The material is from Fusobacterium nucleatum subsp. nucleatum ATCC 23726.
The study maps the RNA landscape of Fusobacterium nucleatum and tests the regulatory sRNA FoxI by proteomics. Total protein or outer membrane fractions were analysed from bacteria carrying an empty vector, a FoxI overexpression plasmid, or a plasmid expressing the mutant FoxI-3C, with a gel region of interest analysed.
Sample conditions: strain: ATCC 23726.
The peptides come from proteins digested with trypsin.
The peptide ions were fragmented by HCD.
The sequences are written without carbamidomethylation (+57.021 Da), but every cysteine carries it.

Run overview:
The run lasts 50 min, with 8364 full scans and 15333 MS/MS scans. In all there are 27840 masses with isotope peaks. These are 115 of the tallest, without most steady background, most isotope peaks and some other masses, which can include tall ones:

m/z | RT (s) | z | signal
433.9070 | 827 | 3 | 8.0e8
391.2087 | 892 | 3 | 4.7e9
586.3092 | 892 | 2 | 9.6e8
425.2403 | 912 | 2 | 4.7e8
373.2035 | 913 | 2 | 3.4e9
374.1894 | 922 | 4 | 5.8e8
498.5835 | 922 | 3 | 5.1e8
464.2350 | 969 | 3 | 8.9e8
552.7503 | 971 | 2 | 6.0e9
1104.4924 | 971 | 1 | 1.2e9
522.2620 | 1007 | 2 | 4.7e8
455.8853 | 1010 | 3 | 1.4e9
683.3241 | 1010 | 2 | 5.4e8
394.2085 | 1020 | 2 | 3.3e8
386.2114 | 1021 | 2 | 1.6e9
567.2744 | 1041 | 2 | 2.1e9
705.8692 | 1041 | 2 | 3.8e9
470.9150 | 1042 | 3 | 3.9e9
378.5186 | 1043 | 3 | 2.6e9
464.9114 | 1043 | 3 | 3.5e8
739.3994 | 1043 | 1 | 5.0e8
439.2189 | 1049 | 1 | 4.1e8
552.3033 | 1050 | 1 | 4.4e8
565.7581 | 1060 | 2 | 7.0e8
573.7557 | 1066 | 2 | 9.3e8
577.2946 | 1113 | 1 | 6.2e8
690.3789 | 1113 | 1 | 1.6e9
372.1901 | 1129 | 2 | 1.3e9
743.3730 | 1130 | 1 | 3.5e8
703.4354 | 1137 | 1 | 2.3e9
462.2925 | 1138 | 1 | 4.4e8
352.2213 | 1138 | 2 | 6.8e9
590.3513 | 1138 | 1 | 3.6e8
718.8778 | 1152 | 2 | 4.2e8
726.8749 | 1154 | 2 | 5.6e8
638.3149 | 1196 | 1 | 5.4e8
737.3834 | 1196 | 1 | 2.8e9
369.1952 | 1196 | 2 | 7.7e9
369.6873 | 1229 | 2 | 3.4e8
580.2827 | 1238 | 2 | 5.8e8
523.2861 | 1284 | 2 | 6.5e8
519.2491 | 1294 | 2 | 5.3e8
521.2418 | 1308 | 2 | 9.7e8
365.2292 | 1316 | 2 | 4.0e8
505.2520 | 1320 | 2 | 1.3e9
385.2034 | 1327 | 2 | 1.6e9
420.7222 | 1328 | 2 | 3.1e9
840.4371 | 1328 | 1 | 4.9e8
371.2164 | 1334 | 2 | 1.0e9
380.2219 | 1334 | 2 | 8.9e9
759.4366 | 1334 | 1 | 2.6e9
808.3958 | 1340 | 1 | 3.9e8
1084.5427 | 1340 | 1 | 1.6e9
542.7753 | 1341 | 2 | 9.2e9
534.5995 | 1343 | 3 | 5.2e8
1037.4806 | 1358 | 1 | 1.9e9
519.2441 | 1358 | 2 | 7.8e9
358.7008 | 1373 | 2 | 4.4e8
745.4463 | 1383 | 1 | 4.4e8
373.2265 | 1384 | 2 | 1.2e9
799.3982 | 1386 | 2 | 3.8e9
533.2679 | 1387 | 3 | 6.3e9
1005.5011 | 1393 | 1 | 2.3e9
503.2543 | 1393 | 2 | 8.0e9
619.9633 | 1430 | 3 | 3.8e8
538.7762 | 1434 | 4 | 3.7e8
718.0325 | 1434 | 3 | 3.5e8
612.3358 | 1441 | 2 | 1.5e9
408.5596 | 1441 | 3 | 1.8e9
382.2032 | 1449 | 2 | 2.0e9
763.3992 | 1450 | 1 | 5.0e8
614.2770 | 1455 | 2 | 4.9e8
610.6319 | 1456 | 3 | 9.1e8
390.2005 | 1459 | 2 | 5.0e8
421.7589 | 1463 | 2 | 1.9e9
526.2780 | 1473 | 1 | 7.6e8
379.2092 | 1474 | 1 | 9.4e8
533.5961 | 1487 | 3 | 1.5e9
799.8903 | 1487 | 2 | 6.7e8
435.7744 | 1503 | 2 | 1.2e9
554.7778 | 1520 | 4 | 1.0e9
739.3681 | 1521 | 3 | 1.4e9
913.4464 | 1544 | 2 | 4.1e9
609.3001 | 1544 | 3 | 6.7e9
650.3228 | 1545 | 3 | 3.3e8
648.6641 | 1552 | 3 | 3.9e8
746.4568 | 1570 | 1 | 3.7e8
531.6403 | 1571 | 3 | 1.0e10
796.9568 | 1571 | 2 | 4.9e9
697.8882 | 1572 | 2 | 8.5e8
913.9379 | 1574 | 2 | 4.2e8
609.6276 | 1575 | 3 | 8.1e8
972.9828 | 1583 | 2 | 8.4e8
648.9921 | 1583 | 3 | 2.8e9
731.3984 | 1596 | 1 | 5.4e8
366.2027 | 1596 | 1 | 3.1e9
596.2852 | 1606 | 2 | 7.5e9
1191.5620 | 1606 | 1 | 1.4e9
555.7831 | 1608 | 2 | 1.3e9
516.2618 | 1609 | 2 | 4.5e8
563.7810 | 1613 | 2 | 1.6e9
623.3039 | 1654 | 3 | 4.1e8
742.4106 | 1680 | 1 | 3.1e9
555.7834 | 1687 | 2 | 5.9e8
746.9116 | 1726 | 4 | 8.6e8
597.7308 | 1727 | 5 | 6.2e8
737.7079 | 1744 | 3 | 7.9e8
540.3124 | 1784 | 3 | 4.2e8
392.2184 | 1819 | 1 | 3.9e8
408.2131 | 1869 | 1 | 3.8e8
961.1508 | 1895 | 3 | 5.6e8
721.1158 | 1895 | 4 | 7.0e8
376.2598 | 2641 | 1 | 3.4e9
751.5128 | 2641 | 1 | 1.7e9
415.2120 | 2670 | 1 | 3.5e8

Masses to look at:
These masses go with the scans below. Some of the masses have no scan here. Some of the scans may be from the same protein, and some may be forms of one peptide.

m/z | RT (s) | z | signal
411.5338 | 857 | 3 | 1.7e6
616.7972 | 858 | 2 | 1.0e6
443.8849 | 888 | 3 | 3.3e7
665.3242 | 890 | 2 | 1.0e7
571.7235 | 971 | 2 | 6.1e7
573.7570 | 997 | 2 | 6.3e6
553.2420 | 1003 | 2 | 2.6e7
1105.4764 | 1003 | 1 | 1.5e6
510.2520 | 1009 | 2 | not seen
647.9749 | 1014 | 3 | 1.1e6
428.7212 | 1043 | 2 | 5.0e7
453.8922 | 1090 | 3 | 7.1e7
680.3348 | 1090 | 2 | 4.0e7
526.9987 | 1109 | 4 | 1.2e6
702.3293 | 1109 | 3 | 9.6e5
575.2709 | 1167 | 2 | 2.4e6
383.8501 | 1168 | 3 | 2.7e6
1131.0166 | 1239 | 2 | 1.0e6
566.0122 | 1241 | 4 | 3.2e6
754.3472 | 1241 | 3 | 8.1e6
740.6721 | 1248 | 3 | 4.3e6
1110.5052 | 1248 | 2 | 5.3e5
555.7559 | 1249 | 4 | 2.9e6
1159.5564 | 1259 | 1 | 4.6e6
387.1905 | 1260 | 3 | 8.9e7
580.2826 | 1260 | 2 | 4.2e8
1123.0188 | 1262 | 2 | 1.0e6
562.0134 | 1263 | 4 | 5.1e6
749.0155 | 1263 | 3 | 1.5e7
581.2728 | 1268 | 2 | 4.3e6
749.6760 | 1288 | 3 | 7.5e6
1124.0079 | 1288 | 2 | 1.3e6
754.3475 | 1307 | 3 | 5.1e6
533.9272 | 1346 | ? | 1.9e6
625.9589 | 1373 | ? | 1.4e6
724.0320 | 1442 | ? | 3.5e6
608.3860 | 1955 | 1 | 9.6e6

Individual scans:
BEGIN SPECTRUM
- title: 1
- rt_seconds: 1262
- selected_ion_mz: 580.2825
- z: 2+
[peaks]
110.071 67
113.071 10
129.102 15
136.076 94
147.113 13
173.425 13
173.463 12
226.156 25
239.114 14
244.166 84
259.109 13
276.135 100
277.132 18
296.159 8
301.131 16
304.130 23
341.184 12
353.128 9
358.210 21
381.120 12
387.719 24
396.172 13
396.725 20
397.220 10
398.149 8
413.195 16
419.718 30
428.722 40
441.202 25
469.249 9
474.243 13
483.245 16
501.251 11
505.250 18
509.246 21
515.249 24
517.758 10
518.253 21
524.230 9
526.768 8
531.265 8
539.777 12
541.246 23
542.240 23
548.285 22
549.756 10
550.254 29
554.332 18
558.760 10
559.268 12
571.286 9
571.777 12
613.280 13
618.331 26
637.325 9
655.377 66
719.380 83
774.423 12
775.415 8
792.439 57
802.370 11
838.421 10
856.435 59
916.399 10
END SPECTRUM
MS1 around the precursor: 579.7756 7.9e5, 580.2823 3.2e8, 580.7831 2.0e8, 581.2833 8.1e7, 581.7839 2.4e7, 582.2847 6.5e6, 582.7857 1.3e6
Labelled peaks:
m/z 147.11: y1
m/z 244.17: y2
m/z 358.21: y3
m/z 505.25: y4
m/z 618.33: y5
m/z 719.38: y6
m/z 856.44: y7
m/z 428.72: y7^2
m/z 304.13: b2
m/z 542.24: b4
m/z 802.37: b6
m/z 916.40: b7
m/z 129.10: y1-H2O
m/z 226.16: y2-H2O
m/z 341.18: y3-NH3
m/z 554.33: y5-CH4SO
m/z 655.38: y6-CH4SO
m/z 792.44: y7-CH4SO
m/z 838.42: y7-H2O
m/z 396.73: y7-CH4SO^2
m/z 419.72: y7-H2O^2
m/z 501.25: y8-H2O^2
m/z 524.23: b4-H2O
m/z 113.07: a1
m/z 276.14: a2
m/z 413.20: a3
m/z 548.29: p-CH4SO^2
m/z 571.29: p-H2O^2
m/z 571.78: p-NH3^2
m/z 239.11: int(HT)
m/z 301.13: int(YH)
m/z 110.07: immonium H
m/z 136.08: immonium Y
First choice: [Delta:H(2)C(2)]-NYHTLM[Oxidation]NPK
Estimated probability: 0.85

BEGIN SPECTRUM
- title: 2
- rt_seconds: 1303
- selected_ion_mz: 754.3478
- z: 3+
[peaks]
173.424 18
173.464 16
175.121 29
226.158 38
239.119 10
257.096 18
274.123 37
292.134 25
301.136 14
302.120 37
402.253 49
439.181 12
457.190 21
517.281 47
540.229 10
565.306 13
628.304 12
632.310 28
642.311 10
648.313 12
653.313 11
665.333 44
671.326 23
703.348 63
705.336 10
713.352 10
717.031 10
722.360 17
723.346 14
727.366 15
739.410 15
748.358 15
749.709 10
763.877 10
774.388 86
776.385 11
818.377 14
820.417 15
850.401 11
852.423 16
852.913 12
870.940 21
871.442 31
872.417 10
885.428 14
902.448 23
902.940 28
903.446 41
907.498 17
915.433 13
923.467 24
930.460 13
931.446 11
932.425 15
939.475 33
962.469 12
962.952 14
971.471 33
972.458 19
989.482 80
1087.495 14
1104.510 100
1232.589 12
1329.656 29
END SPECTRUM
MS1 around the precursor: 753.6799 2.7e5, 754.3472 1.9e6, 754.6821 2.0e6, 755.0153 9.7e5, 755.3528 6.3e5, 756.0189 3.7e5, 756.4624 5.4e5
Labelled peaks:
m/z 175.12: y1
m/z 402.25: y3
m/z 517.28: y4
m/z 632.31: y5
m/z 703.35: y6
m/z 774.39: y7
m/z 902.45: y8
m/z 989.48: y9
m/z 1104.51: y10
m/z 1329.66: y12
m/z 665.33: y12^2
m/z 722.36: y13^2
m/z 852.42: y15^2
m/z 902.94: y16^2
m/z 971.47: y17^2
m/z 457.19: b3
m/z 671.33: b5
m/z 885.43: y8-NH3
m/z 972.46: y9-NH3
m/z 713.35: y13-H2O^2
m/z 820.42: y15-CH4SO^2
m/z 870.94: y16-CH4SO^2
m/z 939.48: y17-CH4SO^2
m/z 962.47: y17-H2O^2
m/z 962.95: y17-NH3^2
m/z 302.12: b2-H2O
m/z 439.18: b3-H2O
m/z 540.23: b4-H2O
m/z 653.31: b5-H2O
m/z 292.13: a2
m/z 748.36: p-H2O^3
m/z 226.16: int(PK)
m/z 239.12: int(HT)
m/z 301.14: int(YH)
m/z 871.44: y16-CH4SO^2+i
m/z 903.45: y16^2+i
First choice: [Acetyl]-NYHTLM[Oxidation]NPKDSQAADDQVR
Estimated probability: 0.85

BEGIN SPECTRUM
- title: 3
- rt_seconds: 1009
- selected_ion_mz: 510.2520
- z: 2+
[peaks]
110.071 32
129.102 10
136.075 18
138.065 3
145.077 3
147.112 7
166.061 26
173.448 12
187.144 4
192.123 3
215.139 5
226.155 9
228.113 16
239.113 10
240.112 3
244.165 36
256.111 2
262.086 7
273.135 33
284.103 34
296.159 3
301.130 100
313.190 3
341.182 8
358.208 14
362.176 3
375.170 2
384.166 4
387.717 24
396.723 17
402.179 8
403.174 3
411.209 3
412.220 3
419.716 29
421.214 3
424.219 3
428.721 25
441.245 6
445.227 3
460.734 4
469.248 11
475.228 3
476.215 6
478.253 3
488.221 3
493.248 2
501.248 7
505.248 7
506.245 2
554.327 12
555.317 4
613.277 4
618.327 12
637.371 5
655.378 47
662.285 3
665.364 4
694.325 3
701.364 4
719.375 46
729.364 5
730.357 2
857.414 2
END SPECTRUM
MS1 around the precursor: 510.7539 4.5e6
Compared with scan 1, this peptide measures about 140.06 Da lighter. The peaks in common include that scan's y1, y2, y3, y4, y5, y6 and y7^2. Moved by the same mass: scan 1's b4 to 402.18 (b3 here).
Labelled peaks:
m/z 147.11: y1
m/z 244.17: y2
m/z 358.21: y3
m/z 505.25: y4
m/z 618.33: y5
m/z 719.38: y6
m/z 428.72: y7^2
m/z 301.13: b2
m/z 402.18: b3
m/z 129.10: y1-H2O
m/z 226.16: y2-H2O
m/z 341.18: y3-NH3
m/z 441.25: y4-CH4SO
m/z 488.22: y4-NH3
m/z 554.33: y5-CH4SO
m/z 655.38: y6-CH4SO
m/z 701.36: y6-H2O
m/z 396.72: y7-CH4SO^2
m/z 419.72: y7-H2O^2
m/z 384.17: b3-H2O
m/z 273.14: a2
m/z 478.25: p-CH4SO^2
m/z 501.25: p-H2O^2
m/z 187.14: int(TL-CO)
m/z 215.14: int(TL)
m/z 239.11: int(HT)
m/z 262.09: int(M[Oxidation]N)
m/z 362.18: int(TLM[Oxidation])
m/z 375.17: int(LM[Oxidation]N)
m/z 476.22: int(TLM[Oxidation]N)
m/z 110.07: immonium H
m/z 136.08: immonium Y
First choice: YHTLM[Oxidation]NPK
Estimated probability: 0.99

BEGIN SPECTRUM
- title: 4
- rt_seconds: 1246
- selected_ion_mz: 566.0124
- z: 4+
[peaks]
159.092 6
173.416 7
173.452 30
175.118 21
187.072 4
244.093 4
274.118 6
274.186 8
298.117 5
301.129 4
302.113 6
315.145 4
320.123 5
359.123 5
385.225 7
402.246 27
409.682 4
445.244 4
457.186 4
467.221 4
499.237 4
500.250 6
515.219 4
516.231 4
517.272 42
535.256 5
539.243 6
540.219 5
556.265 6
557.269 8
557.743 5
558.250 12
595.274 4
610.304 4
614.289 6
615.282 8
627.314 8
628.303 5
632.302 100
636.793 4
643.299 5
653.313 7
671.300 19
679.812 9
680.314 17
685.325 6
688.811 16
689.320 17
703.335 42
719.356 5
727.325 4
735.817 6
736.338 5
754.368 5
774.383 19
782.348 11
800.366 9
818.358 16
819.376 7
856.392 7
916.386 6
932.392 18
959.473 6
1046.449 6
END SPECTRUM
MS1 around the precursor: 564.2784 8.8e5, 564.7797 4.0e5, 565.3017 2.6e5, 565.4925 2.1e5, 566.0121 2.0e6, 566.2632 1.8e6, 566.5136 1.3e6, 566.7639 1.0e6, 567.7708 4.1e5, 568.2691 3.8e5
Same neutral mass as scan 2, at another charge. Shared peaks include scan 2's b3, y1, y3, y4, y5, y6 and y7.
Labelled peaks:
m/z 175.12: y1
m/z 274.19: y2
m/z 402.25: y3
m/z 517.27: y4
m/z 632.30: y5
m/z 703.34: y6
m/z 774.38: y7
m/z 320.12: b2
m/z 457.19: b3
m/z 818.36: b6
m/z 409.68: b6^2
m/z 932.39: b7
m/z 515.22: b8^2
m/z 636.79: b10^2
m/z 680.31: b11^2
m/z 385.23: y3-NH3
m/z 500.25: y4-NH3
m/z 614.29: y5-H2O
m/z 615.28: y5-NH3
m/z 685.33: y6-H2O
m/z 302.11: b2-H2O
m/z 540.22: b4-H2O
m/z 653.31: b5-H2O
m/z 671.30: b11-H2O^2
m/z 735.82: b12-NH3^2
m/z 187.07: int(AD)
m/z 244.09: int(DQ)
m/z 301.13: int(YH)
m/z 359.12: int(DDQ)
m/z 499.24: int(HTLM[Oxidation])
m/z 627.31: int(PKDSQA)
First choice: [Acetyl]-NYHTLM[Oxidation]NPKDSQAADDQVR
Estimated probability: 0.85

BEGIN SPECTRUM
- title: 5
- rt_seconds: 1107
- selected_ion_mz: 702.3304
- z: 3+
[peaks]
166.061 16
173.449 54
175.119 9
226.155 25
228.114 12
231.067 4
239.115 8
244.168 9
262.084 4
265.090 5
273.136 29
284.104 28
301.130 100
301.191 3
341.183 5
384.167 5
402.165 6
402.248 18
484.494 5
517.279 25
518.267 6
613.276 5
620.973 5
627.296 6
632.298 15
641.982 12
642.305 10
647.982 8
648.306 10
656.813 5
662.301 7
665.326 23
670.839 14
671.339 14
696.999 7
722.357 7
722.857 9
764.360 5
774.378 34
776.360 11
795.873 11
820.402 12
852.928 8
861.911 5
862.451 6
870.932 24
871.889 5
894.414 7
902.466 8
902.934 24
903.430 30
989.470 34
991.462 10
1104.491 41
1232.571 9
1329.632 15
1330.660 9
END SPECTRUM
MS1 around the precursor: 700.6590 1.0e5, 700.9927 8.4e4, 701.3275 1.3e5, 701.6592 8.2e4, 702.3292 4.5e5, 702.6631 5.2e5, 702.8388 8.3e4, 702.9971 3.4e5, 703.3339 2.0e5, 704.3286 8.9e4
Against scan 3, this peptide measures about 1085.48 Da heavier. Shared peaks include scan 3's b2. Moved by the same mass: scan 3's y1 to 1232.57 (y11 here), y2 to 1329.63 (y12 here).
Labelled peaks:
m/z 175.12: y1
m/z 402.25: y3
m/z 517.28: y4
m/z 632.30: y5
m/z 774.38: y7
m/z 989.47: y9
m/z 1104.49: y10
m/z 1232.57: y11
m/z 1329.63: y12
m/z 665.33: y12^2
m/z 722.36: y13^2
m/z 795.87: y14^2
m/z 902.93: y16^2
m/z 647.98: y17^3
m/z 301.13: b2
m/z 662.30: b5
m/z 656.81: y12-NH3^2
m/z 870.93: y16-CH4SO^2
m/z 894.41: y16-NH3^2
m/z 384.17: b3-H2O
m/z 273.14: a2
m/z 226.16: int(PK)
m/z 239.12: int(HT)
m/z 341.18: int(PKD)
m/z 402.17: int(DSQA)
m/z 722.86: y13^2+i
m/z 903.43: y16^2+i
First choice: YHTLM[Oxidation]NPKDSQAADDQVR
Estimated probability: 0.99

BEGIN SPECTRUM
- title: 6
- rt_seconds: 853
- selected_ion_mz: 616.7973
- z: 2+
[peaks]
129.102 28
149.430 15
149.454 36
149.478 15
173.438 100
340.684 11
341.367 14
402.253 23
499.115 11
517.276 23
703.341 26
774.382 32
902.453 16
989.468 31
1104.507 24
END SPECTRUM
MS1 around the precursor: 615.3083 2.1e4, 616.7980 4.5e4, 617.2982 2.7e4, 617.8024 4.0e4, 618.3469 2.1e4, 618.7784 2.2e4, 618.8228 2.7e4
Against scan 5, this peptide measures about 872.39 Da lighter. Shared peaks include that scan's y3, y4, y7, y9 and y10.
Labelled peaks:
m/z 402.25: y3
m/z 517.28: y4
m/z 703.34: y6
m/z 774.38: y7
m/z 902.45: y8
m/z 989.47: y9
m/z 1104.51: y10
First choice: KDSQAADDQVR
Estimated probability: 0.99

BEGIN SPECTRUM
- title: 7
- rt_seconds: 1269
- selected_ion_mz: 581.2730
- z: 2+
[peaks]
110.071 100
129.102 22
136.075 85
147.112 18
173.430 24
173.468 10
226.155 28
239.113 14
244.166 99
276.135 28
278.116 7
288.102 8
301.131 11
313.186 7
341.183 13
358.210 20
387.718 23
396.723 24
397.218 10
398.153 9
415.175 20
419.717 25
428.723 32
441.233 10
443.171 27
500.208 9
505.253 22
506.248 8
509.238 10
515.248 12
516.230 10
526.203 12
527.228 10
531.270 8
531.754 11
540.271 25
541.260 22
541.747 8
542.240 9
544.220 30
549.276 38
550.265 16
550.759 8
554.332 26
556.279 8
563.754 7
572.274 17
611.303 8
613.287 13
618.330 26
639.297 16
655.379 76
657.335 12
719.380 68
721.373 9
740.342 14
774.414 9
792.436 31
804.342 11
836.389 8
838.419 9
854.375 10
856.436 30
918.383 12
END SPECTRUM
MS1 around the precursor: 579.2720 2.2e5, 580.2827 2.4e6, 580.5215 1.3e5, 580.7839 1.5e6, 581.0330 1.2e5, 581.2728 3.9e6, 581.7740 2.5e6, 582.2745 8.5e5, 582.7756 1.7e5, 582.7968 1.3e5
Against scan 1, the neutral mass is about 1.98 Da heavier. Shared peaks include that scan's y1, y2, y3, y4, y5, y6, y7 and y7^2. Shifted by that mass: that scan's b4 to 544.22, b6 to 804.34, b7 to 918.38.
Labelled peaks:
m/z 147.11: y1
m/z 244.17: y2
m/z 358.21: y3
m/z 505.25: y4
m/z 618.33: y5
m/z 719.38: y6
m/z 856.44: y7
m/z 428.72: y7^2
m/z 443.17: b3
m/z 544.22: b4
m/z 804.34: b6
m/z 918.38: b7
m/z 129.10: y1-H2O
m/z 226.16: y2-H2O
m/z 341.18: y3-NH3
m/z 554.33: y5-CH4SO
m/z 655.38: y6-CH4SO
m/z 792.44: y7-CH4SO
m/z 838.42: y7-H2O
m/z 396.72: y7-CH4SO^2
m/z 419.72: y7-H2O^2
m/z 288.10: b2-H2O
m/z 526.20: b4-H2O
m/z 639.30: b5-H2O
m/z 740.34: b6-CH4SO
m/z 278.12: a2
m/z 415.18: a3
m/z 549.28: p-CH4SO^2
m/z 572.27: p-H2O^2
m/z 239.11: int(HT)
m/z 301.13: int(YH)
m/z 110.07: immonium H
m/z 136.08: immonium Y
First choice: [Formyl]-NYHTLM[Oxidation]NPK
Estimated probability: 0.85

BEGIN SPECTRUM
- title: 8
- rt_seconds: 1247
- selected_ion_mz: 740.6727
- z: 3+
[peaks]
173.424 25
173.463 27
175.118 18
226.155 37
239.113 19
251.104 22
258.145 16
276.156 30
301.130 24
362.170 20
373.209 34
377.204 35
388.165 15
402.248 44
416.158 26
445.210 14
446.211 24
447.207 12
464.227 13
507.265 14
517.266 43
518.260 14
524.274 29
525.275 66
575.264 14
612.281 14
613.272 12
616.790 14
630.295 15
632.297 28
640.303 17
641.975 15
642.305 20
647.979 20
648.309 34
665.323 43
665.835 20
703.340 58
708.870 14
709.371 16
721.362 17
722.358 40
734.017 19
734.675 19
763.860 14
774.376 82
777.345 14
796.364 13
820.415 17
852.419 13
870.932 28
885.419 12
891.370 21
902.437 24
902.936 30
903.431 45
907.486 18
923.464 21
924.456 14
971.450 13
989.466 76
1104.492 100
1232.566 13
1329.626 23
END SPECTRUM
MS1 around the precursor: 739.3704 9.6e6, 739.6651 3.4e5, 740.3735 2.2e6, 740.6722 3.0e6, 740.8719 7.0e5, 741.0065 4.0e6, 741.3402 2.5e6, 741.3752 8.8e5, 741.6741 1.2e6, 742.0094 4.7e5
Against scan 4, this peptide measures about 41.02 Da lighter. Recurring here: that scan's y1, y3, y4, y5, y6 and y7. Moved by the same mass: that scan's b3 to 416.16, b7 to 891.37.
Labelled peaks:
m/z 175.12: y1
m/z 402.25: y3
m/z 517.27: y4
m/z 632.30: y5
m/z 703.34: y6
m/z 774.38: y7
m/z 902.44: y8
m/z 989.47: y9
m/z 1104.49: y10
m/z 1232.57: y11
m/z 616.79: y11^2
m/z 1329.63: y12
m/z 665.32: y12^2
m/z 722.36: y13^2
m/z 852.42: y15^2
m/z 902.94: y16^2
m/z 971.45: y17^2
m/z 647.98: y17^3
m/z 416.16: b3
m/z 630.30: b5
m/z 891.37: b7
m/z 885.42: y8-NH3
m/z 870.93: y16-CH4SO^2
m/z 612.28: b5-H2O
m/z 613.27: b5-NH3
m/z 251.10: a2
m/z 388.17: a3
m/z 734.68: p-H2O^3
m/z 226.16: int(PK)
m/z 239.11: int(HT)
m/z 301.13: int(YH)
m/z 648.31: y17^3+i
m/z 903.43: y16^2+i
First choice: N[Deamidated]YHTLM[Oxidation]NPKDSQAADDQVR
Estimated probability: 0.95

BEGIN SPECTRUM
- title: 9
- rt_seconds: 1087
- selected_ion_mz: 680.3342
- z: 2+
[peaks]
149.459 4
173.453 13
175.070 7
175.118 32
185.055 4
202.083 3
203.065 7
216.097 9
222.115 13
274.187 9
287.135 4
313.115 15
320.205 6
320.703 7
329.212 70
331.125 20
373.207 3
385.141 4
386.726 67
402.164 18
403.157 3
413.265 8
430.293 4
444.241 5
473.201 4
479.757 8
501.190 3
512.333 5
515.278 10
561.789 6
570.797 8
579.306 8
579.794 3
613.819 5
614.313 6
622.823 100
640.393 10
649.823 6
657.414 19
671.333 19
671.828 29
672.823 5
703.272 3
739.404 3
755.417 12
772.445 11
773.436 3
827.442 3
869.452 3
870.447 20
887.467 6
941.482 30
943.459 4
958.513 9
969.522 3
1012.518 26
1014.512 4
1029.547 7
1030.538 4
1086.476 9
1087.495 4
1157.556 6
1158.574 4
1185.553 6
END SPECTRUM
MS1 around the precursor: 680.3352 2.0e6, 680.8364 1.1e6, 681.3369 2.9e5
Labelled peaks:
m/z 175.12: y1
m/z 274.19: y2
m/z 430.29: y3
m/z 657.41: y5
m/z 772.45: y6
m/z 386.73: y6^2
m/z 887.47: y7
m/z 444.24: y7^2
m/z 958.51: y8
m/z 479.76: y8^2
m/z 1029.55: y9
m/z 515.28: y9^2
m/z 579.31: y10^2
m/z 622.82: y11^2
m/z 203.07: b2
m/z 331.13: b3
m/z 402.16: b4
m/z 473.20: b5
m/z 1086.48: b10
m/z 1185.55: b11
m/z 413.27: y3-NH3
m/z 512.33: y4-NH3
m/z 640.39: y5-NH3
m/z 755.42: y6-NH3
m/z 869.45: y7-H2O
m/z 870.45: y7-NH3
m/z 941.48: y8-NH3
m/z 1012.52: y9-NH3
m/z 570.80: y10-NH3^2
m/z 613.82: y11-H2O^2
m/z 614.31: y11-NH3^2
m/z 185.06: b2-H2O
m/z 313.12: b3-H2O
m/z 385.14: b4-NH3
m/z 175.07: a2
m/z 1157.56: a11
m/z 671.33: p-H2O^2
m/z 671.83: p-NH3^2
m/z 216.10: int(SQ)
m/z 287.14: int(SQA)
First choice: DSQAADDQVRVR
Estimated probability: 0.99

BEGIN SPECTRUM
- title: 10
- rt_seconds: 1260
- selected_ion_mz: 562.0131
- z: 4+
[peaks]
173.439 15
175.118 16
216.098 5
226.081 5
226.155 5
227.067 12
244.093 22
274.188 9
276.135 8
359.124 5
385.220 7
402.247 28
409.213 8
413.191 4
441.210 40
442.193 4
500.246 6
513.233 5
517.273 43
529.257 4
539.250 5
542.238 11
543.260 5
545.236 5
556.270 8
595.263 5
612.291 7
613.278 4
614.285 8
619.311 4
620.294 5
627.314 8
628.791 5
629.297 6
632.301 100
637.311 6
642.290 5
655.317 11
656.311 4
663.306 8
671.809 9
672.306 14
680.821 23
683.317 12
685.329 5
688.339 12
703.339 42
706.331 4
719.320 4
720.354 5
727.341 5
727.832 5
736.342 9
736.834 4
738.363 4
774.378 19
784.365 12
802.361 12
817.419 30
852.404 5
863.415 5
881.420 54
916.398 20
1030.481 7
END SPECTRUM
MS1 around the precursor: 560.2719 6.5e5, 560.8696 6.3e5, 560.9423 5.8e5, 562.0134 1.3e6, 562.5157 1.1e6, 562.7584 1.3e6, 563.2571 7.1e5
Compared with scan 1, the neutral mass is about 1085.47 Da heavier. The peaks in common include scan 1's b4, b6 and b7.
Labelled peaks:
m/z 175.12: y1
m/z 274.19: y2
m/z 402.25: y3
m/z 517.27: y4
m/z 632.30: y5
m/z 703.34: y6
m/z 774.38: y7
m/z 852.40: y15^2
m/z 542.24: b4
m/z 655.32: b5
m/z 802.36: b6
m/z 916.40: b7
m/z 628.79: b10^2
m/z 672.31: b11^2
m/z 736.34: b12^2
m/z 385.22: y3-NH3
m/z 500.25: y4-NH3
m/z 614.29: y5-H2O
m/z 685.33: y6-H2O
m/z 637.31: b5-H2O
m/z 738.36: b6-CH4SO
m/z 663.31: b11-H2O^2
m/z 276.14: a2
m/z 413.19: a3
m/z 216.10: int(SQ)
m/z 226.16: int(PK)
m/z 244.09: int(DQ)
m/z 556.27: int(PKDSQ)
m/z 627.31: int(PKDSQA)
m/z 629.30: b10^2+i
First choice: [Delta:H(2)C(2)]-NYHTLM[Oxidation]NPKDSQAADDQVR
Estimated probability: 0.80

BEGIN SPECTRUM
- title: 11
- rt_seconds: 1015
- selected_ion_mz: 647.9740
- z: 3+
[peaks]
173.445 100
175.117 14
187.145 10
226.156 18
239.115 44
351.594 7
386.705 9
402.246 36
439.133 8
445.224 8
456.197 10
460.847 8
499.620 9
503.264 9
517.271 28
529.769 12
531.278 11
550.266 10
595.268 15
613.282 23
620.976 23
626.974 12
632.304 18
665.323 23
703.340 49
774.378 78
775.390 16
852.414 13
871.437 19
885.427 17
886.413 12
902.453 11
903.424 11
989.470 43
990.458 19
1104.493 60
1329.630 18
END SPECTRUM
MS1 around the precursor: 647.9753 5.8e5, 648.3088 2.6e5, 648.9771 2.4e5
Compared with scan 5, the neutral mass is about 163.07 Da lighter. Shared peaks include scan 5's y3, y4, y5, y7, y9, y10, y12 and y12^2.
Labelled peaks:
m/z 175.12: y1
m/z 402.25: y3
m/z 517.27: y4
m/z 632.30: y5
m/z 703.34: y6
m/z 774.38: y7
m/z 989.47: y9
m/z 1104.49: y10
m/z 1329.63: y12
m/z 665.32: y12^2
m/z 852.41: y15^2
m/z 239.12: b2
m/z 613.28: b5
m/z 595.27: b5-H2O
m/z 226.16: int(PK)
First choice: HTLM[Oxidation]NPKDSQAADDQVR
Estimated probability: 0.99

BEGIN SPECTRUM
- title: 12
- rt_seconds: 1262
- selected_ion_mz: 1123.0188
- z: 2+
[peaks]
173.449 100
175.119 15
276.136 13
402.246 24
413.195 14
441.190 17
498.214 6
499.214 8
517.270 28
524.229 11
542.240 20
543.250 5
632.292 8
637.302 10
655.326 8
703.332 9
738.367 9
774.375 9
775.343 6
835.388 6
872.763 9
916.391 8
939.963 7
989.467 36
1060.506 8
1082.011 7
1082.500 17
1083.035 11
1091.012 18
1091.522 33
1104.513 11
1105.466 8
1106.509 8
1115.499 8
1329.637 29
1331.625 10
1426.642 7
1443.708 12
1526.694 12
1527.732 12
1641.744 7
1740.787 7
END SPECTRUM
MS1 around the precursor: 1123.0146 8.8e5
Compared with scan 1, the neutral mass is about 1085.47 Da heavier. Shared peaks include scan 1's b4 and b7. Moved by the same mass: scan 1's y2 to 1329.64 (y12 here), y3 to 1443.71 (y13 here).
Labelled peaks:
m/z 175.12: y1
m/z 402.25: y3
m/z 517.27: y4
m/z 632.29: y5
m/z 703.33: y6
m/z 774.38: y7
m/z 989.47: y9
m/z 1104.51: y10
m/z 1329.64: y12
m/z 1443.71: y13
m/z 441.19: b3
m/z 542.24: b4
m/z 655.33: b5
m/z 916.39: b7
m/z 1426.64: y13-NH3
m/z 524.23: b4-H2O
m/z 637.30: b5-H2O
m/z 276.14: a2
m/z 413.20: a3
First choice: [Delta:H(2)C(2)]-NYHTLM[Oxidation]NPKDSQAADDQVR
Estimated probability: 0.85

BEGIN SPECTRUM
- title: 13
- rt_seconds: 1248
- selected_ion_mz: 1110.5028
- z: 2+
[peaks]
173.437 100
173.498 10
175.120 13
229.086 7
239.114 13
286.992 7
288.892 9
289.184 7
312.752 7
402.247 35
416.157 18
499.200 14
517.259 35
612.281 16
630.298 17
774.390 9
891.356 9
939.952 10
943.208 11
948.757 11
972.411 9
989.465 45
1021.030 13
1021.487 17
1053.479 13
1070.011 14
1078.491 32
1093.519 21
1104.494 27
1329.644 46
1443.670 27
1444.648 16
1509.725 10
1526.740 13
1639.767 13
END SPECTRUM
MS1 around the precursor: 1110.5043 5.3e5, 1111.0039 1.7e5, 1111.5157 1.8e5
Same neutral mass as scan 8, at another charge and at about the same time. Recurring here: scan 8's b3, y1, y3, y9, y10 and y12.
Labelled peaks:
m/z 175.12: y1
m/z 402.25: y3
m/z 989.47: y9
m/z 1104.49: y10
m/z 1329.64: y12
m/z 1443.67: y13
m/z 416.16: b3
m/z 499.20: b4-H2O
m/z 612.28: b5-H2O
First choice: N[Deamidated]YHTLM[Oxidation]NPKDSQAADDQVR
Estimated probability: 0.85

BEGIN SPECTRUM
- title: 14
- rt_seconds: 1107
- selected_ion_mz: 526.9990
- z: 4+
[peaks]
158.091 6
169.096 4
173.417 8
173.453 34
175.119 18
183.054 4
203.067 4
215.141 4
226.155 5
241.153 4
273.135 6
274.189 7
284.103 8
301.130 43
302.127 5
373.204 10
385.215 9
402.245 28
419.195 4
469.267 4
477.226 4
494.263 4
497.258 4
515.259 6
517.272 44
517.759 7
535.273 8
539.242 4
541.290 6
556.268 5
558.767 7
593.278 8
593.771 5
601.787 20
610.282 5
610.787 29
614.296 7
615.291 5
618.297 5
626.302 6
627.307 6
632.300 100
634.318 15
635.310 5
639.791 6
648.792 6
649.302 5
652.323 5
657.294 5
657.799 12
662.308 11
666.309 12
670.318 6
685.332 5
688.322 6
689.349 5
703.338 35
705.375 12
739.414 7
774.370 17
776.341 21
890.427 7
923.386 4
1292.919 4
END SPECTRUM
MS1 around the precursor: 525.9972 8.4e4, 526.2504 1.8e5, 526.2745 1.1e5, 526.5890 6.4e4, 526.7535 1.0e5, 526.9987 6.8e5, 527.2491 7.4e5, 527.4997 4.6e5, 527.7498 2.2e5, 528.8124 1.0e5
Same neutral mass as scan 5, in a different charge state and at about the same time. Shared peaks include scan 5's b2, b5, y1, y3, y4, y5 and y7.
Labelled peaks:
m/z 175.12: y1
m/z 274.19: y2
m/z 402.25: y3
m/z 517.27: y4
m/z 632.30: y5
m/z 703.34: y6
m/z 774.37: y7
m/z 301.13: b2
m/z 515.26: b4
m/z 662.31: b5
m/z 776.34: b6
m/z 558.77: b9^2
m/z 666.31: b11^2
m/z 158.09: y1-NH3
m/z 385.22: y3-NH3
m/z 614.30: y5-H2O
m/z 685.33: y6-H2O
m/z 497.26: b4-H2O
m/z 593.28: b10-H2O^2
m/z 593.77: b10-NH3^2
m/z 657.29: b11-H2O^2
m/z 657.80: b11-NH3^2
m/z 273.14: a2
m/z 203.07: int(DS)
m/z 215.14: int(TL)
m/z 226.16: int(PK)
m/z 627.31: int(PKDSQA)
First choice: YHTLM[Oxidation]NPKDSQAADDQVR
Estimated probability: 0.99

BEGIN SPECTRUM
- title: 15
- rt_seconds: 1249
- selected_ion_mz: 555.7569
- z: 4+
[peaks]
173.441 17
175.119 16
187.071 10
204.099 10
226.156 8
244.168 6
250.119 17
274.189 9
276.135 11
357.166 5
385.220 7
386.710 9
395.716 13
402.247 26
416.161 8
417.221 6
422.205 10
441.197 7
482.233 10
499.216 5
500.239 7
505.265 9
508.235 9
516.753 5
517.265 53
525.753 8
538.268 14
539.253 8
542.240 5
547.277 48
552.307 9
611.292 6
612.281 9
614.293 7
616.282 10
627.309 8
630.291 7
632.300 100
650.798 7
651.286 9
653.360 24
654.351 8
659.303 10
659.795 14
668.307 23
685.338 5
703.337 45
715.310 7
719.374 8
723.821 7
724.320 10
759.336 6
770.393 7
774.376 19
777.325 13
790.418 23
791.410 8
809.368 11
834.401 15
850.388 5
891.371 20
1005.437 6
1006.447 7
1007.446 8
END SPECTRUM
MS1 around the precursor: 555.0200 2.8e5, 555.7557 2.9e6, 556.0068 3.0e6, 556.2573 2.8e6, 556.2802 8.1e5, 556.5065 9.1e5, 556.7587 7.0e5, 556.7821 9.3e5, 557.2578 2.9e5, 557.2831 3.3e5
The same neutral mass as scan 8, at another charge and at about the same time. Shared peaks include that scan's b3, b5, b7, y1, y3, y5, y6 and y7.
Labelled peaks:
m/z 175.12: y1
m/z 274.19: y2
m/z 402.25: y3
m/z 632.30: y5
m/z 703.34: y6
m/z 774.38: y7
m/z 416.16: b3
m/z 630.29: b5
m/z 777.33: b6
m/z 891.37: b7
m/z 616.28: b10^2
m/z 659.80: b11^2
m/z 723.82: b12^2
m/z 759.34: b13^2
m/z 385.22: y3-NH3
m/z 614.29: y5-H2O
m/z 685.34: y6-H2O
m/z 612.28: b5-H2O
m/z 651.29: b11-NH3^2
m/z 715.31: b12-NH3^2
m/z 187.07: int(AD)
m/z 226.16: int(PK)
m/z 627.31: int(PKDSQA)
m/z 724.32: b12^2+i
First choice: N[Deamidated]YHTLM[Oxidation]NPKDSQAADDQVR
Estimated probability: 0.98

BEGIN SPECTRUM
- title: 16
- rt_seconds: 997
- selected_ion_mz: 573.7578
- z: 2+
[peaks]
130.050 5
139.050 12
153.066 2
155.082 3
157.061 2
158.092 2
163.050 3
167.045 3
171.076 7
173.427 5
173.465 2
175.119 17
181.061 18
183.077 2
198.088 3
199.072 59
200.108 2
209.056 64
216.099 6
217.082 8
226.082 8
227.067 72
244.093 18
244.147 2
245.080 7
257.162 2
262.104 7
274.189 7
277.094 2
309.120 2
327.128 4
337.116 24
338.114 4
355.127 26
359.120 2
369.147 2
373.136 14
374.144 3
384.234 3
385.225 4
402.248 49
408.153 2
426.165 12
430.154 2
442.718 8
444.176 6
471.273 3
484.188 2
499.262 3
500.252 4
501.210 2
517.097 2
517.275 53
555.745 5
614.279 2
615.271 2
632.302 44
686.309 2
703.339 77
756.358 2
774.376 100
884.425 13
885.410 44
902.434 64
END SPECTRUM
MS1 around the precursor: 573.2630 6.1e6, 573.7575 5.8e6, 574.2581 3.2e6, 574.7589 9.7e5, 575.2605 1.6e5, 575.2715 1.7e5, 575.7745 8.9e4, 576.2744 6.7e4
Against scan 6, the neutral mass is about 86.08 Da lighter. Shared peaks include scan 6's y3, y4, y6, y7 and y8.
Labelled peaks:
m/z 175.12: y1
m/z 274.19: y2
m/z 402.25: y3
m/z 517.28: y4
m/z 632.30: y5
m/z 703.34: y6
m/z 774.38: y7
m/z 902.43: y8
m/z 245.08: b2
m/z 373.14: b3
m/z 444.18: b4
m/z 158.09: y1-NH3
m/z 257.16: y2-NH3
m/z 384.23: y3-H2O
m/z 385.23: y3-NH3
m/z 499.26: y4-H2O
m/z 500.25: y4-NH3
m/z 615.27: y5-NH3
m/z 686.31: y6-NH3
m/z 756.36: y7-H2O
m/z 884.43: y8-H2O
m/z 885.41: y8-NH3
m/z 442.72: y8-H2O^2
m/z 227.07: b2-H2O
m/z 355.13: b3-H2O
m/z 426.17: b4-H2O
m/z 130.05: a1
m/z 217.08: a2
m/z 198.09: int(SQ-H2O)
m/z 216.10: int(SQ)
m/z 244.09: int(DQ)
m/z 359.12: int(DDQ)
First choice: [Acetyl]-DSQAADDQVR
Estimated probability: 0.85

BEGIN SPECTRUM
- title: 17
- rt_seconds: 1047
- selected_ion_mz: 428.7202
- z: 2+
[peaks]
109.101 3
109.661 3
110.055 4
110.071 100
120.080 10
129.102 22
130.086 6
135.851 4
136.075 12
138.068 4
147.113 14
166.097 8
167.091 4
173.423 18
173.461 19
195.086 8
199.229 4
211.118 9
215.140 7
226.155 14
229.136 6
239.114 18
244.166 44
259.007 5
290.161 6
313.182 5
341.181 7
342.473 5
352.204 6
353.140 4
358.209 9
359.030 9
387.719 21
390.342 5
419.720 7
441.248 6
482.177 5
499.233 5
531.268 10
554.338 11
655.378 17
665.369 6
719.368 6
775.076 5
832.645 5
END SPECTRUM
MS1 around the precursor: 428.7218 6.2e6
Compared with scan 3, this peptide measures about 163.06 Da lighter. Recurring here: scan 3's y1, y2, y3 and y6. Moved by the same mass: that scan's b3 to 239.11 (b2 here).
Labelled peaks:
m/z 147.11: y1
m/z 244.17: y2
m/z 358.21: y3
m/z 719.37: y6
m/z 239.11: b2
m/z 499.23: b4
m/z 129.10: y1-H2O
m/z 130.09: y1-NH3
m/z 226.16: y2-H2O
m/z 341.18: y3-NH3
m/z 441.25: y4-CH4SO
m/z 655.38: y6-CH4SO
m/z 211.12: a2
m/z 419.72: p-H2O^2
m/z 215.14: int(TL)
m/z 110.07: immonium H
First choice: HTLM[Oxidation]NPK
Estimated probability: 0.99

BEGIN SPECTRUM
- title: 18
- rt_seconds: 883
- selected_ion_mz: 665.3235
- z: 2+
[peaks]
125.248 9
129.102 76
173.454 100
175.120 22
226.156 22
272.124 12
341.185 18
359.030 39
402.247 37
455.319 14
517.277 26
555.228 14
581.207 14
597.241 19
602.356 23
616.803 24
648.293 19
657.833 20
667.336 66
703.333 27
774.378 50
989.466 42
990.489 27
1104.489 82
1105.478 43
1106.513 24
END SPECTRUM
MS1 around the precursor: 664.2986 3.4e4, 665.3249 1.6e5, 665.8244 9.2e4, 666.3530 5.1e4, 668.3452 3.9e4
Compared with scan 6, the neutral mass is about 97.05 Da heavier. Recurring here: that scan's y3, y4, y6, y7, y9 and y10.
Labelled peaks:
m/z 175.12: y1
m/z 402.25: y3
m/z 517.28: y4
m/z 703.33: y6
m/z 774.38: y7
m/z 989.47: y9
m/z 1104.49: y10
m/z 616.80: y11^2
m/z 226.16: b2
m/z 341.19: b3
First choice: PKDSQAADDQVR
Estimated probability: 0.99

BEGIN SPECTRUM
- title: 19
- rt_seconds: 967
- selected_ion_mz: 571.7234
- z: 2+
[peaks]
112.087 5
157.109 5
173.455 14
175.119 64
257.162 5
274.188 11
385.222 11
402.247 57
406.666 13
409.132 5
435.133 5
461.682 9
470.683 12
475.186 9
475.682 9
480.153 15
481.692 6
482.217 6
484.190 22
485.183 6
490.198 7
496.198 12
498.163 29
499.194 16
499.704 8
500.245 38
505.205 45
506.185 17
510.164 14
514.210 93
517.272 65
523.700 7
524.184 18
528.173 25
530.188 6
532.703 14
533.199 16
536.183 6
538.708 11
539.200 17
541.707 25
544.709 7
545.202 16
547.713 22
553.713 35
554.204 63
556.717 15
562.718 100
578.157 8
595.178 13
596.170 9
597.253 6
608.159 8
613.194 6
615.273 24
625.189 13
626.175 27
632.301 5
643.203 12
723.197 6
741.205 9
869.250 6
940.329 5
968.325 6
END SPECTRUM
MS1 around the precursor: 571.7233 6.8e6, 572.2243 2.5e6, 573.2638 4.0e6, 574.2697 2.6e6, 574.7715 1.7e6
Labelled peaks: no ion series assigned
First choice: unknown

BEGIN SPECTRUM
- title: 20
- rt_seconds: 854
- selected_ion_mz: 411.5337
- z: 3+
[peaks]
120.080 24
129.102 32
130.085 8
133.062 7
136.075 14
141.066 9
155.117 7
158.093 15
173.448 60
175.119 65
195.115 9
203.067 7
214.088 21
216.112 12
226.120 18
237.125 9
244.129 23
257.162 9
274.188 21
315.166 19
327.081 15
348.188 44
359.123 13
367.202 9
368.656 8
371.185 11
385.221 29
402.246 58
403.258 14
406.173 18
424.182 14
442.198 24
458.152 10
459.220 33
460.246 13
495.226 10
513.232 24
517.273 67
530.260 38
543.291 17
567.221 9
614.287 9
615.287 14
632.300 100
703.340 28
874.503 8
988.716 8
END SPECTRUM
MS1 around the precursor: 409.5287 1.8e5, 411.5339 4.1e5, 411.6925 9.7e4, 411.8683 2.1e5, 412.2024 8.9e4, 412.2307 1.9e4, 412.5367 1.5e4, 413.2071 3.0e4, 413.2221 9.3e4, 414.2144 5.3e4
Same neutral mass as scan 6, in a different charge state and at about the same time. The peaks in common include scan 6's y3, y4 and y6.
Labelled peaks:
m/z 175.12: y1
m/z 274.19: y2
m/z 402.25: y3
m/z 517.27: y4
m/z 632.30: y5
m/z 703.34: y6
m/z 244.13: b2
m/z 459.22: b4
m/z 530.26: b5
m/z 158.09: y1-NH3
m/z 257.16: y2-NH3
m/z 385.22: y3-NH3
m/z 614.29: y5-H2O
m/z 226.12: b2-H2O
m/z 442.20: b4-NH3
m/z 513.23: b5-NH3
m/z 203.07: int(DS)
m/z 359.12: int(DDQ)
First choice: KDSQAADDQVR
Estimated probability: 0.99

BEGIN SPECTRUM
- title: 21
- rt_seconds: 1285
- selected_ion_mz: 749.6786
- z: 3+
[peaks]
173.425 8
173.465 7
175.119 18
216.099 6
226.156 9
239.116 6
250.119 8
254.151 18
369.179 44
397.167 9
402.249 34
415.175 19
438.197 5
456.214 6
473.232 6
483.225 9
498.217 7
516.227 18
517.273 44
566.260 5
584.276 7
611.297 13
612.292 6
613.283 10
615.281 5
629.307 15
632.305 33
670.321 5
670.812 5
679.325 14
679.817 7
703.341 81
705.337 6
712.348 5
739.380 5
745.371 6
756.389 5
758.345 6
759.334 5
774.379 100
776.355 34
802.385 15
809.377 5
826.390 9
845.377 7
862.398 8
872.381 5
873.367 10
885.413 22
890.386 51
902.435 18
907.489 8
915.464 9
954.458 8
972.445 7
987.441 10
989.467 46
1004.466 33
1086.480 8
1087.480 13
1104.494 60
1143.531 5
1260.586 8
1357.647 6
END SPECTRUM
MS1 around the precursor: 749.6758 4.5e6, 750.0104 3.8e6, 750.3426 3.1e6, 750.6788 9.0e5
Compared with scan 12, this peptide measures about 1.99 Da heavier. The peaks in common include that scan's y1, y3, y4, y5, y6, y7, y9 and y10.
Labelled peaks:
m/z 175.12: y1
m/z 402.25: y3
m/z 517.27: y4
m/z 632.31: y5
m/z 703.34: y6
m/z 774.38: y7
m/z 902.44: y8
m/z 989.47: y9
m/z 1104.49: y10
m/z 1260.59: y11
m/z 1357.65: y12
m/z 679.33: y12^2
m/z 415.18: b3
m/z 516.23: b4
m/z 629.31: b5
m/z 890.39: b7
m/z 987.44: b8
m/z 1143.53: b9
m/z 615.28: y5-NH3
m/z 885.41: y8-NH3
m/z 972.45: y9-NH3
m/z 1086.48: y10-H2O
m/z 1087.48: y10-NH3
m/z 670.32: y12-H2O^2
m/z 670.81: y12-NH3^2
m/z 397.17: b3-H2O
m/z 498.22: b4-H2O
m/z 611.30: b5-H2O
m/z 712.35: b6-CH4SO
m/z 826.39: b7-CH4SO
m/z 872.38: b7-H2O
m/z 873.37: b7-NH3
m/z 250.12: a2
m/z 862.40: a7
m/z 216.10: int(SQ)
m/z 226.16: int(PK[Formyl]-CO)
m/z 239.12: int(HT)
m/z 254.15: int(PK[Formyl])
m/z 369.18: int(PK[Formyl]D)
m/z 456.21: int(PK[Formyl]DS)
m/z 483.23: int(NPK[Formyl]D)
First choice: NYHTLM[Oxidation]NPK[Formyl]DSQAADDQVR
Estimated probability: 0.90

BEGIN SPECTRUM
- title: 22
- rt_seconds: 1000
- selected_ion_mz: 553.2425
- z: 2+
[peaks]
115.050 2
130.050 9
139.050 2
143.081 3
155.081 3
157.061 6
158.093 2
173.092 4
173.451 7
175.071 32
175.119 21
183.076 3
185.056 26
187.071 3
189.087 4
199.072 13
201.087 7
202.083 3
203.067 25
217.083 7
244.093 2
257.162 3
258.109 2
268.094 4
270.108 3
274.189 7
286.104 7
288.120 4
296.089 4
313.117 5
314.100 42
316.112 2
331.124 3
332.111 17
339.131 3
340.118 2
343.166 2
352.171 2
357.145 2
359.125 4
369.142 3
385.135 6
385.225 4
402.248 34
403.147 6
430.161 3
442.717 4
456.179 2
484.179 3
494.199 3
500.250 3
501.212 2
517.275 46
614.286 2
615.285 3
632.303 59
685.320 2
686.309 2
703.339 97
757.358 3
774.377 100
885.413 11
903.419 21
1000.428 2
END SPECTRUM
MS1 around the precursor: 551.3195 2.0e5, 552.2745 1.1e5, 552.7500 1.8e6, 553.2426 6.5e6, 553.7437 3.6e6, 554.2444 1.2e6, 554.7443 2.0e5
Relative to scan 16, this peptide measures about 41.03 Da lighter. Shared peaks include that scan's y1, y2, y3, y4, y5, y6 and y7. Moved by the same mass: that scan's b3 to 332.11, b4 to 403.15.
Labelled peaks:
m/z 175.12: y1
m/z 274.19: y2
m/z 402.25: y3
m/z 517.28: y4
m/z 632.30: y5
m/z 703.34: y6
m/z 352.17: y6^2
m/z 774.38: y7
m/z 903.42: y8
m/z 203.07: b2
m/z 332.11: b3
m/z 403.15: b4
m/z 158.09: y1-NH3
m/z 257.16: y2-NH3
m/z 385.23: y3-NH3
m/z 500.25: y4-NH3
m/z 614.29: y5-H2O
m/z 686.31: y6-NH3
m/z 343.17: y6-H2O^2
m/z 757.36: y7-NH3
m/z 885.41: y8-H2O
m/z 185.06: b2-H2O
m/z 314.10: b3-H2O
m/z 385.14: b4-H2O
m/z 456.18: b5-H2O
m/z 175.07: a2
m/z 143.08: int(AA)
m/z 173.09: int(Q[Deamidated]A-CO)
m/z 187.07: int(AD)
m/z 189.09: int(SQ[Deamidated]-CO)
m/z 199.07: int(SQ[Deamidated]-H2O)
m/z 201.09: int(Q[Deamidated]A)
m/z 217.08: int(SQ[Deamidated])
m/z 244.09: int(DQ)
m/z 258.11: int(AAD)
m/z 270.11: int(SQ[Deamidated]A-H2O)
m/z 288.12: int(SQ[Deamidated]A)
m/z 430.16: int(ADDQ)
First choice: DSQ[Deamidated]AADDQVR
Estimated probability: 0.99

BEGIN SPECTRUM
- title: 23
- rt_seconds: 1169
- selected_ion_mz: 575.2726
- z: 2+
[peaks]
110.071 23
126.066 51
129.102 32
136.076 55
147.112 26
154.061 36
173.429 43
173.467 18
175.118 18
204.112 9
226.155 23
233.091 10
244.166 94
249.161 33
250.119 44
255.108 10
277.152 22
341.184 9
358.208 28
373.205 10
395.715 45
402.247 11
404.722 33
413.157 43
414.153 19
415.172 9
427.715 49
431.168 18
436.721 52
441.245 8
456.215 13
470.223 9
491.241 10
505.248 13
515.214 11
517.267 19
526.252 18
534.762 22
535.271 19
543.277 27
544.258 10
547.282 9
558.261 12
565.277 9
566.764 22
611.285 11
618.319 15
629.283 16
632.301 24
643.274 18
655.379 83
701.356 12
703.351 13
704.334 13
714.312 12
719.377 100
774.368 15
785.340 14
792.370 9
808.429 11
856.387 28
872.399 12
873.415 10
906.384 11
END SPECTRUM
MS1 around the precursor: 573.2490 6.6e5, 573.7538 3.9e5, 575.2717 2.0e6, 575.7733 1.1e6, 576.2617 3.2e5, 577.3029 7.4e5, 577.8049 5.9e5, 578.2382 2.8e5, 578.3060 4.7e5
Against scan 1, the neutral mass is about 10.02 Da lighter. The peaks in common include scan 1's y1, y2, y3, y4, y5 and y6. Moved by the same mass: that scan's b7 to 906.38.
Labelled peaks:
m/z 147.11: y1
m/z 244.17: y2
m/z 358.21: y3
m/z 505.25: y4
m/z 618.32: y5
m/z 719.38: y6
m/z 436.72: y7^2
m/z 431.17: b3
m/z 906.38: b7
m/z 129.10: y1-H2O
m/z 226.16: y2-H2O
m/z 341.18: y3-NH3
m/z 441.25: y4-CH4SO
m/z 655.38: y6-CH4SO
m/z 701.36: y6-H2O
m/z 808.43: y7-CH4SO
m/z 404.72: y7-CH4SO^2
m/z 427.72: y7-H2O^2
m/z 413.16: b3-H2O
m/z 250.12: a2
m/z 543.28: p-CH4SO^2
m/z 566.76: p-NH3^2
m/z 255.11: int(H[Oxidation]T)
m/z 110.07: immonium H
m/z 136.08: immonium Y
First choice: NYH[Oxidation]TLM[Oxidation]NPK
Estimated probability: 0.90

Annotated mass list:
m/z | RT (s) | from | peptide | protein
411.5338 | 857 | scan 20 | KDSQAADDQVR | Major outer membrane protein (D5RCR8)
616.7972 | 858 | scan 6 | KDSQAADDQVR | Major outer membrane protein (D5RCR8)
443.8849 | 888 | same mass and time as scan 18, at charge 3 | PKDSQAADDQVR | Major outer membrane protein (D5RCR8)
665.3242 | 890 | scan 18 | PKDSQAADDQVR | Major outer membrane protein (D5RCR8)
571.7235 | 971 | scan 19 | unknown | -
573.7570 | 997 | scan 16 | [Acetyl]-DSQAADDQVR | Major outer membrane protein (D5RCR8)
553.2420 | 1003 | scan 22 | DSQ[Deamidated]AADDQVR | Major outer membrane protein (D5RCR8)
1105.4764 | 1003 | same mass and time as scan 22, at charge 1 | DSQ[Deamidated]AADDQVR | Major outer membrane protein (D5RCR8)
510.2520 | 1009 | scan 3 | YHTLM[Oxidation]NPK | Major outer membrane protein (D5RCR8)
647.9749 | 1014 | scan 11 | HTLM[Oxidation]NPKDSQAADDQVR | Major outer membrane protein (D5RCR8)
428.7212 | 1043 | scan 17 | HTLM[Oxidation]NPK | Major outer membrane protein (D5RCR8)
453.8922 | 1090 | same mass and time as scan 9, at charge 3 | DSQAADDQVRVR | Major outer membrane protein (D5RCR8)
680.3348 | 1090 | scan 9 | DSQAADDQVRVR | Major outer membrane protein (D5RCR8)
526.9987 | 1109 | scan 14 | YHTLM[Oxidation]NPKDSQAADDQVR | Major outer membrane protein (D5RCR8)
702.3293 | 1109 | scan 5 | YHTLM[Oxidation]NPKDSQAADDQVR | Major outer membrane protein (D5RCR8)
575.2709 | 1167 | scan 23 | NYH[Oxidation]TLM[Oxidation]NPK | Major outer membrane protein (D5RCR8)
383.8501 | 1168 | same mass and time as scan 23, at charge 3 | NYH[Oxidation]TLM[Oxidation]NPK | Major outer membrane protein (D5RCR8)
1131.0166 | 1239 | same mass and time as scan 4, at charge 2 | [Acetyl]-NYHTLM[Oxidation]NPKDSQAADDQVR | Major outer membrane protein (D5RCR8)
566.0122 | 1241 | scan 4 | [Acetyl]-NYHTLM[Oxidation]NPKDSQAADDQVR | Major outer membrane protein (D5RCR8)
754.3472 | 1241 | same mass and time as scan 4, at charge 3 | [Acetyl]-NYHTLM[Oxidation]NPKDSQAADDQVR | Major outer membrane protein (D5RCR8)
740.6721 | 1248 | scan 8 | N[Deamidated]YHTLM[Oxidation]NPKDSQAADDQVR | Major outer membrane protein (D5RCR8)
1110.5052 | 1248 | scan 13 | N[Deamidated]YHTLM[Oxidation]NPKDSQAADDQVR | Major outer membrane protein (D5RCR8)
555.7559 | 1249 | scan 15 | N[Deamidated]YHTLM[Oxidation]NPKDSQAADDQVR | Major outer membrane protein (D5RCR8)
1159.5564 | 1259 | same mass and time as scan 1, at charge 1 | [Delta:H(2)C(2)]-NYHTLM[Oxidation]NPK | Major outer membrane protein (D5RCR8)
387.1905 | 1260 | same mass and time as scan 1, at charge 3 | [Delta:H(2)C(2)]-NYHTLM[Oxidation]NPK | Major outer membrane protein (D5RCR8)
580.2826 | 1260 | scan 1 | [Delta:H(2)C(2)]-NYHTLM[Oxidation]NPK | Major outer membrane protein (D5RCR8)
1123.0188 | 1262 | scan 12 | [Delta:H(2)C(2)]-NYHTLM[Oxidation]NPKDSQAADDQVR | Major outer membrane protein (D5RCR8)
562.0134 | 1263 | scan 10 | [Delta:H(2)C(2)]-NYHTLM[Oxidation]NPKDSQAADDQVR (uncertain) | Major outer membrane protein (D5RCR8), if the peptide is right
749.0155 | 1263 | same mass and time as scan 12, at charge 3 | [Delta:H(2)C(2)]-NYHTLM[Oxidation]NPKDSQAADDQVR | Major outer membrane protein (D5RCR8)
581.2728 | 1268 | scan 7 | [Formyl]-NYHTLM[Oxidation]NPK | Major outer membrane protein (D5RCR8)
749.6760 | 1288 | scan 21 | NYHTLM[Oxidation]NPK[Formyl]DSQAADDQVR | Major outer membrane protein (D5RCR8)
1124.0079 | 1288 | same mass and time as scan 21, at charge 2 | NYHTLM[Oxidation]NPK[Formyl]DSQAADDQVR | Major outer membrane protein (D5RCR8)
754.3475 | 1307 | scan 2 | [Acetyl]-NYHTLM[Oxidation]NPKDSQAADDQVR | Major outer membrane protein (D5RCR8)
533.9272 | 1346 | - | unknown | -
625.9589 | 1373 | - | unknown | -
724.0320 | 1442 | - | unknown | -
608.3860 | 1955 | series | probably a PEG-type polymer or detergent, one of a series with steps of C2H4O | -

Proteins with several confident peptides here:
- Scans 1, 2, 3, 4, 5, 6, 7, 8, 9, 11, 12, 13, 14, 15, 16, 17, 18, 20, 21, 22 and 23: 10 peptides of Major outer membrane protein (HMPREF0397_1003, D5RCR8). These scans cover residues 114-134 of its 368 residues. Scan 10 may belong here too.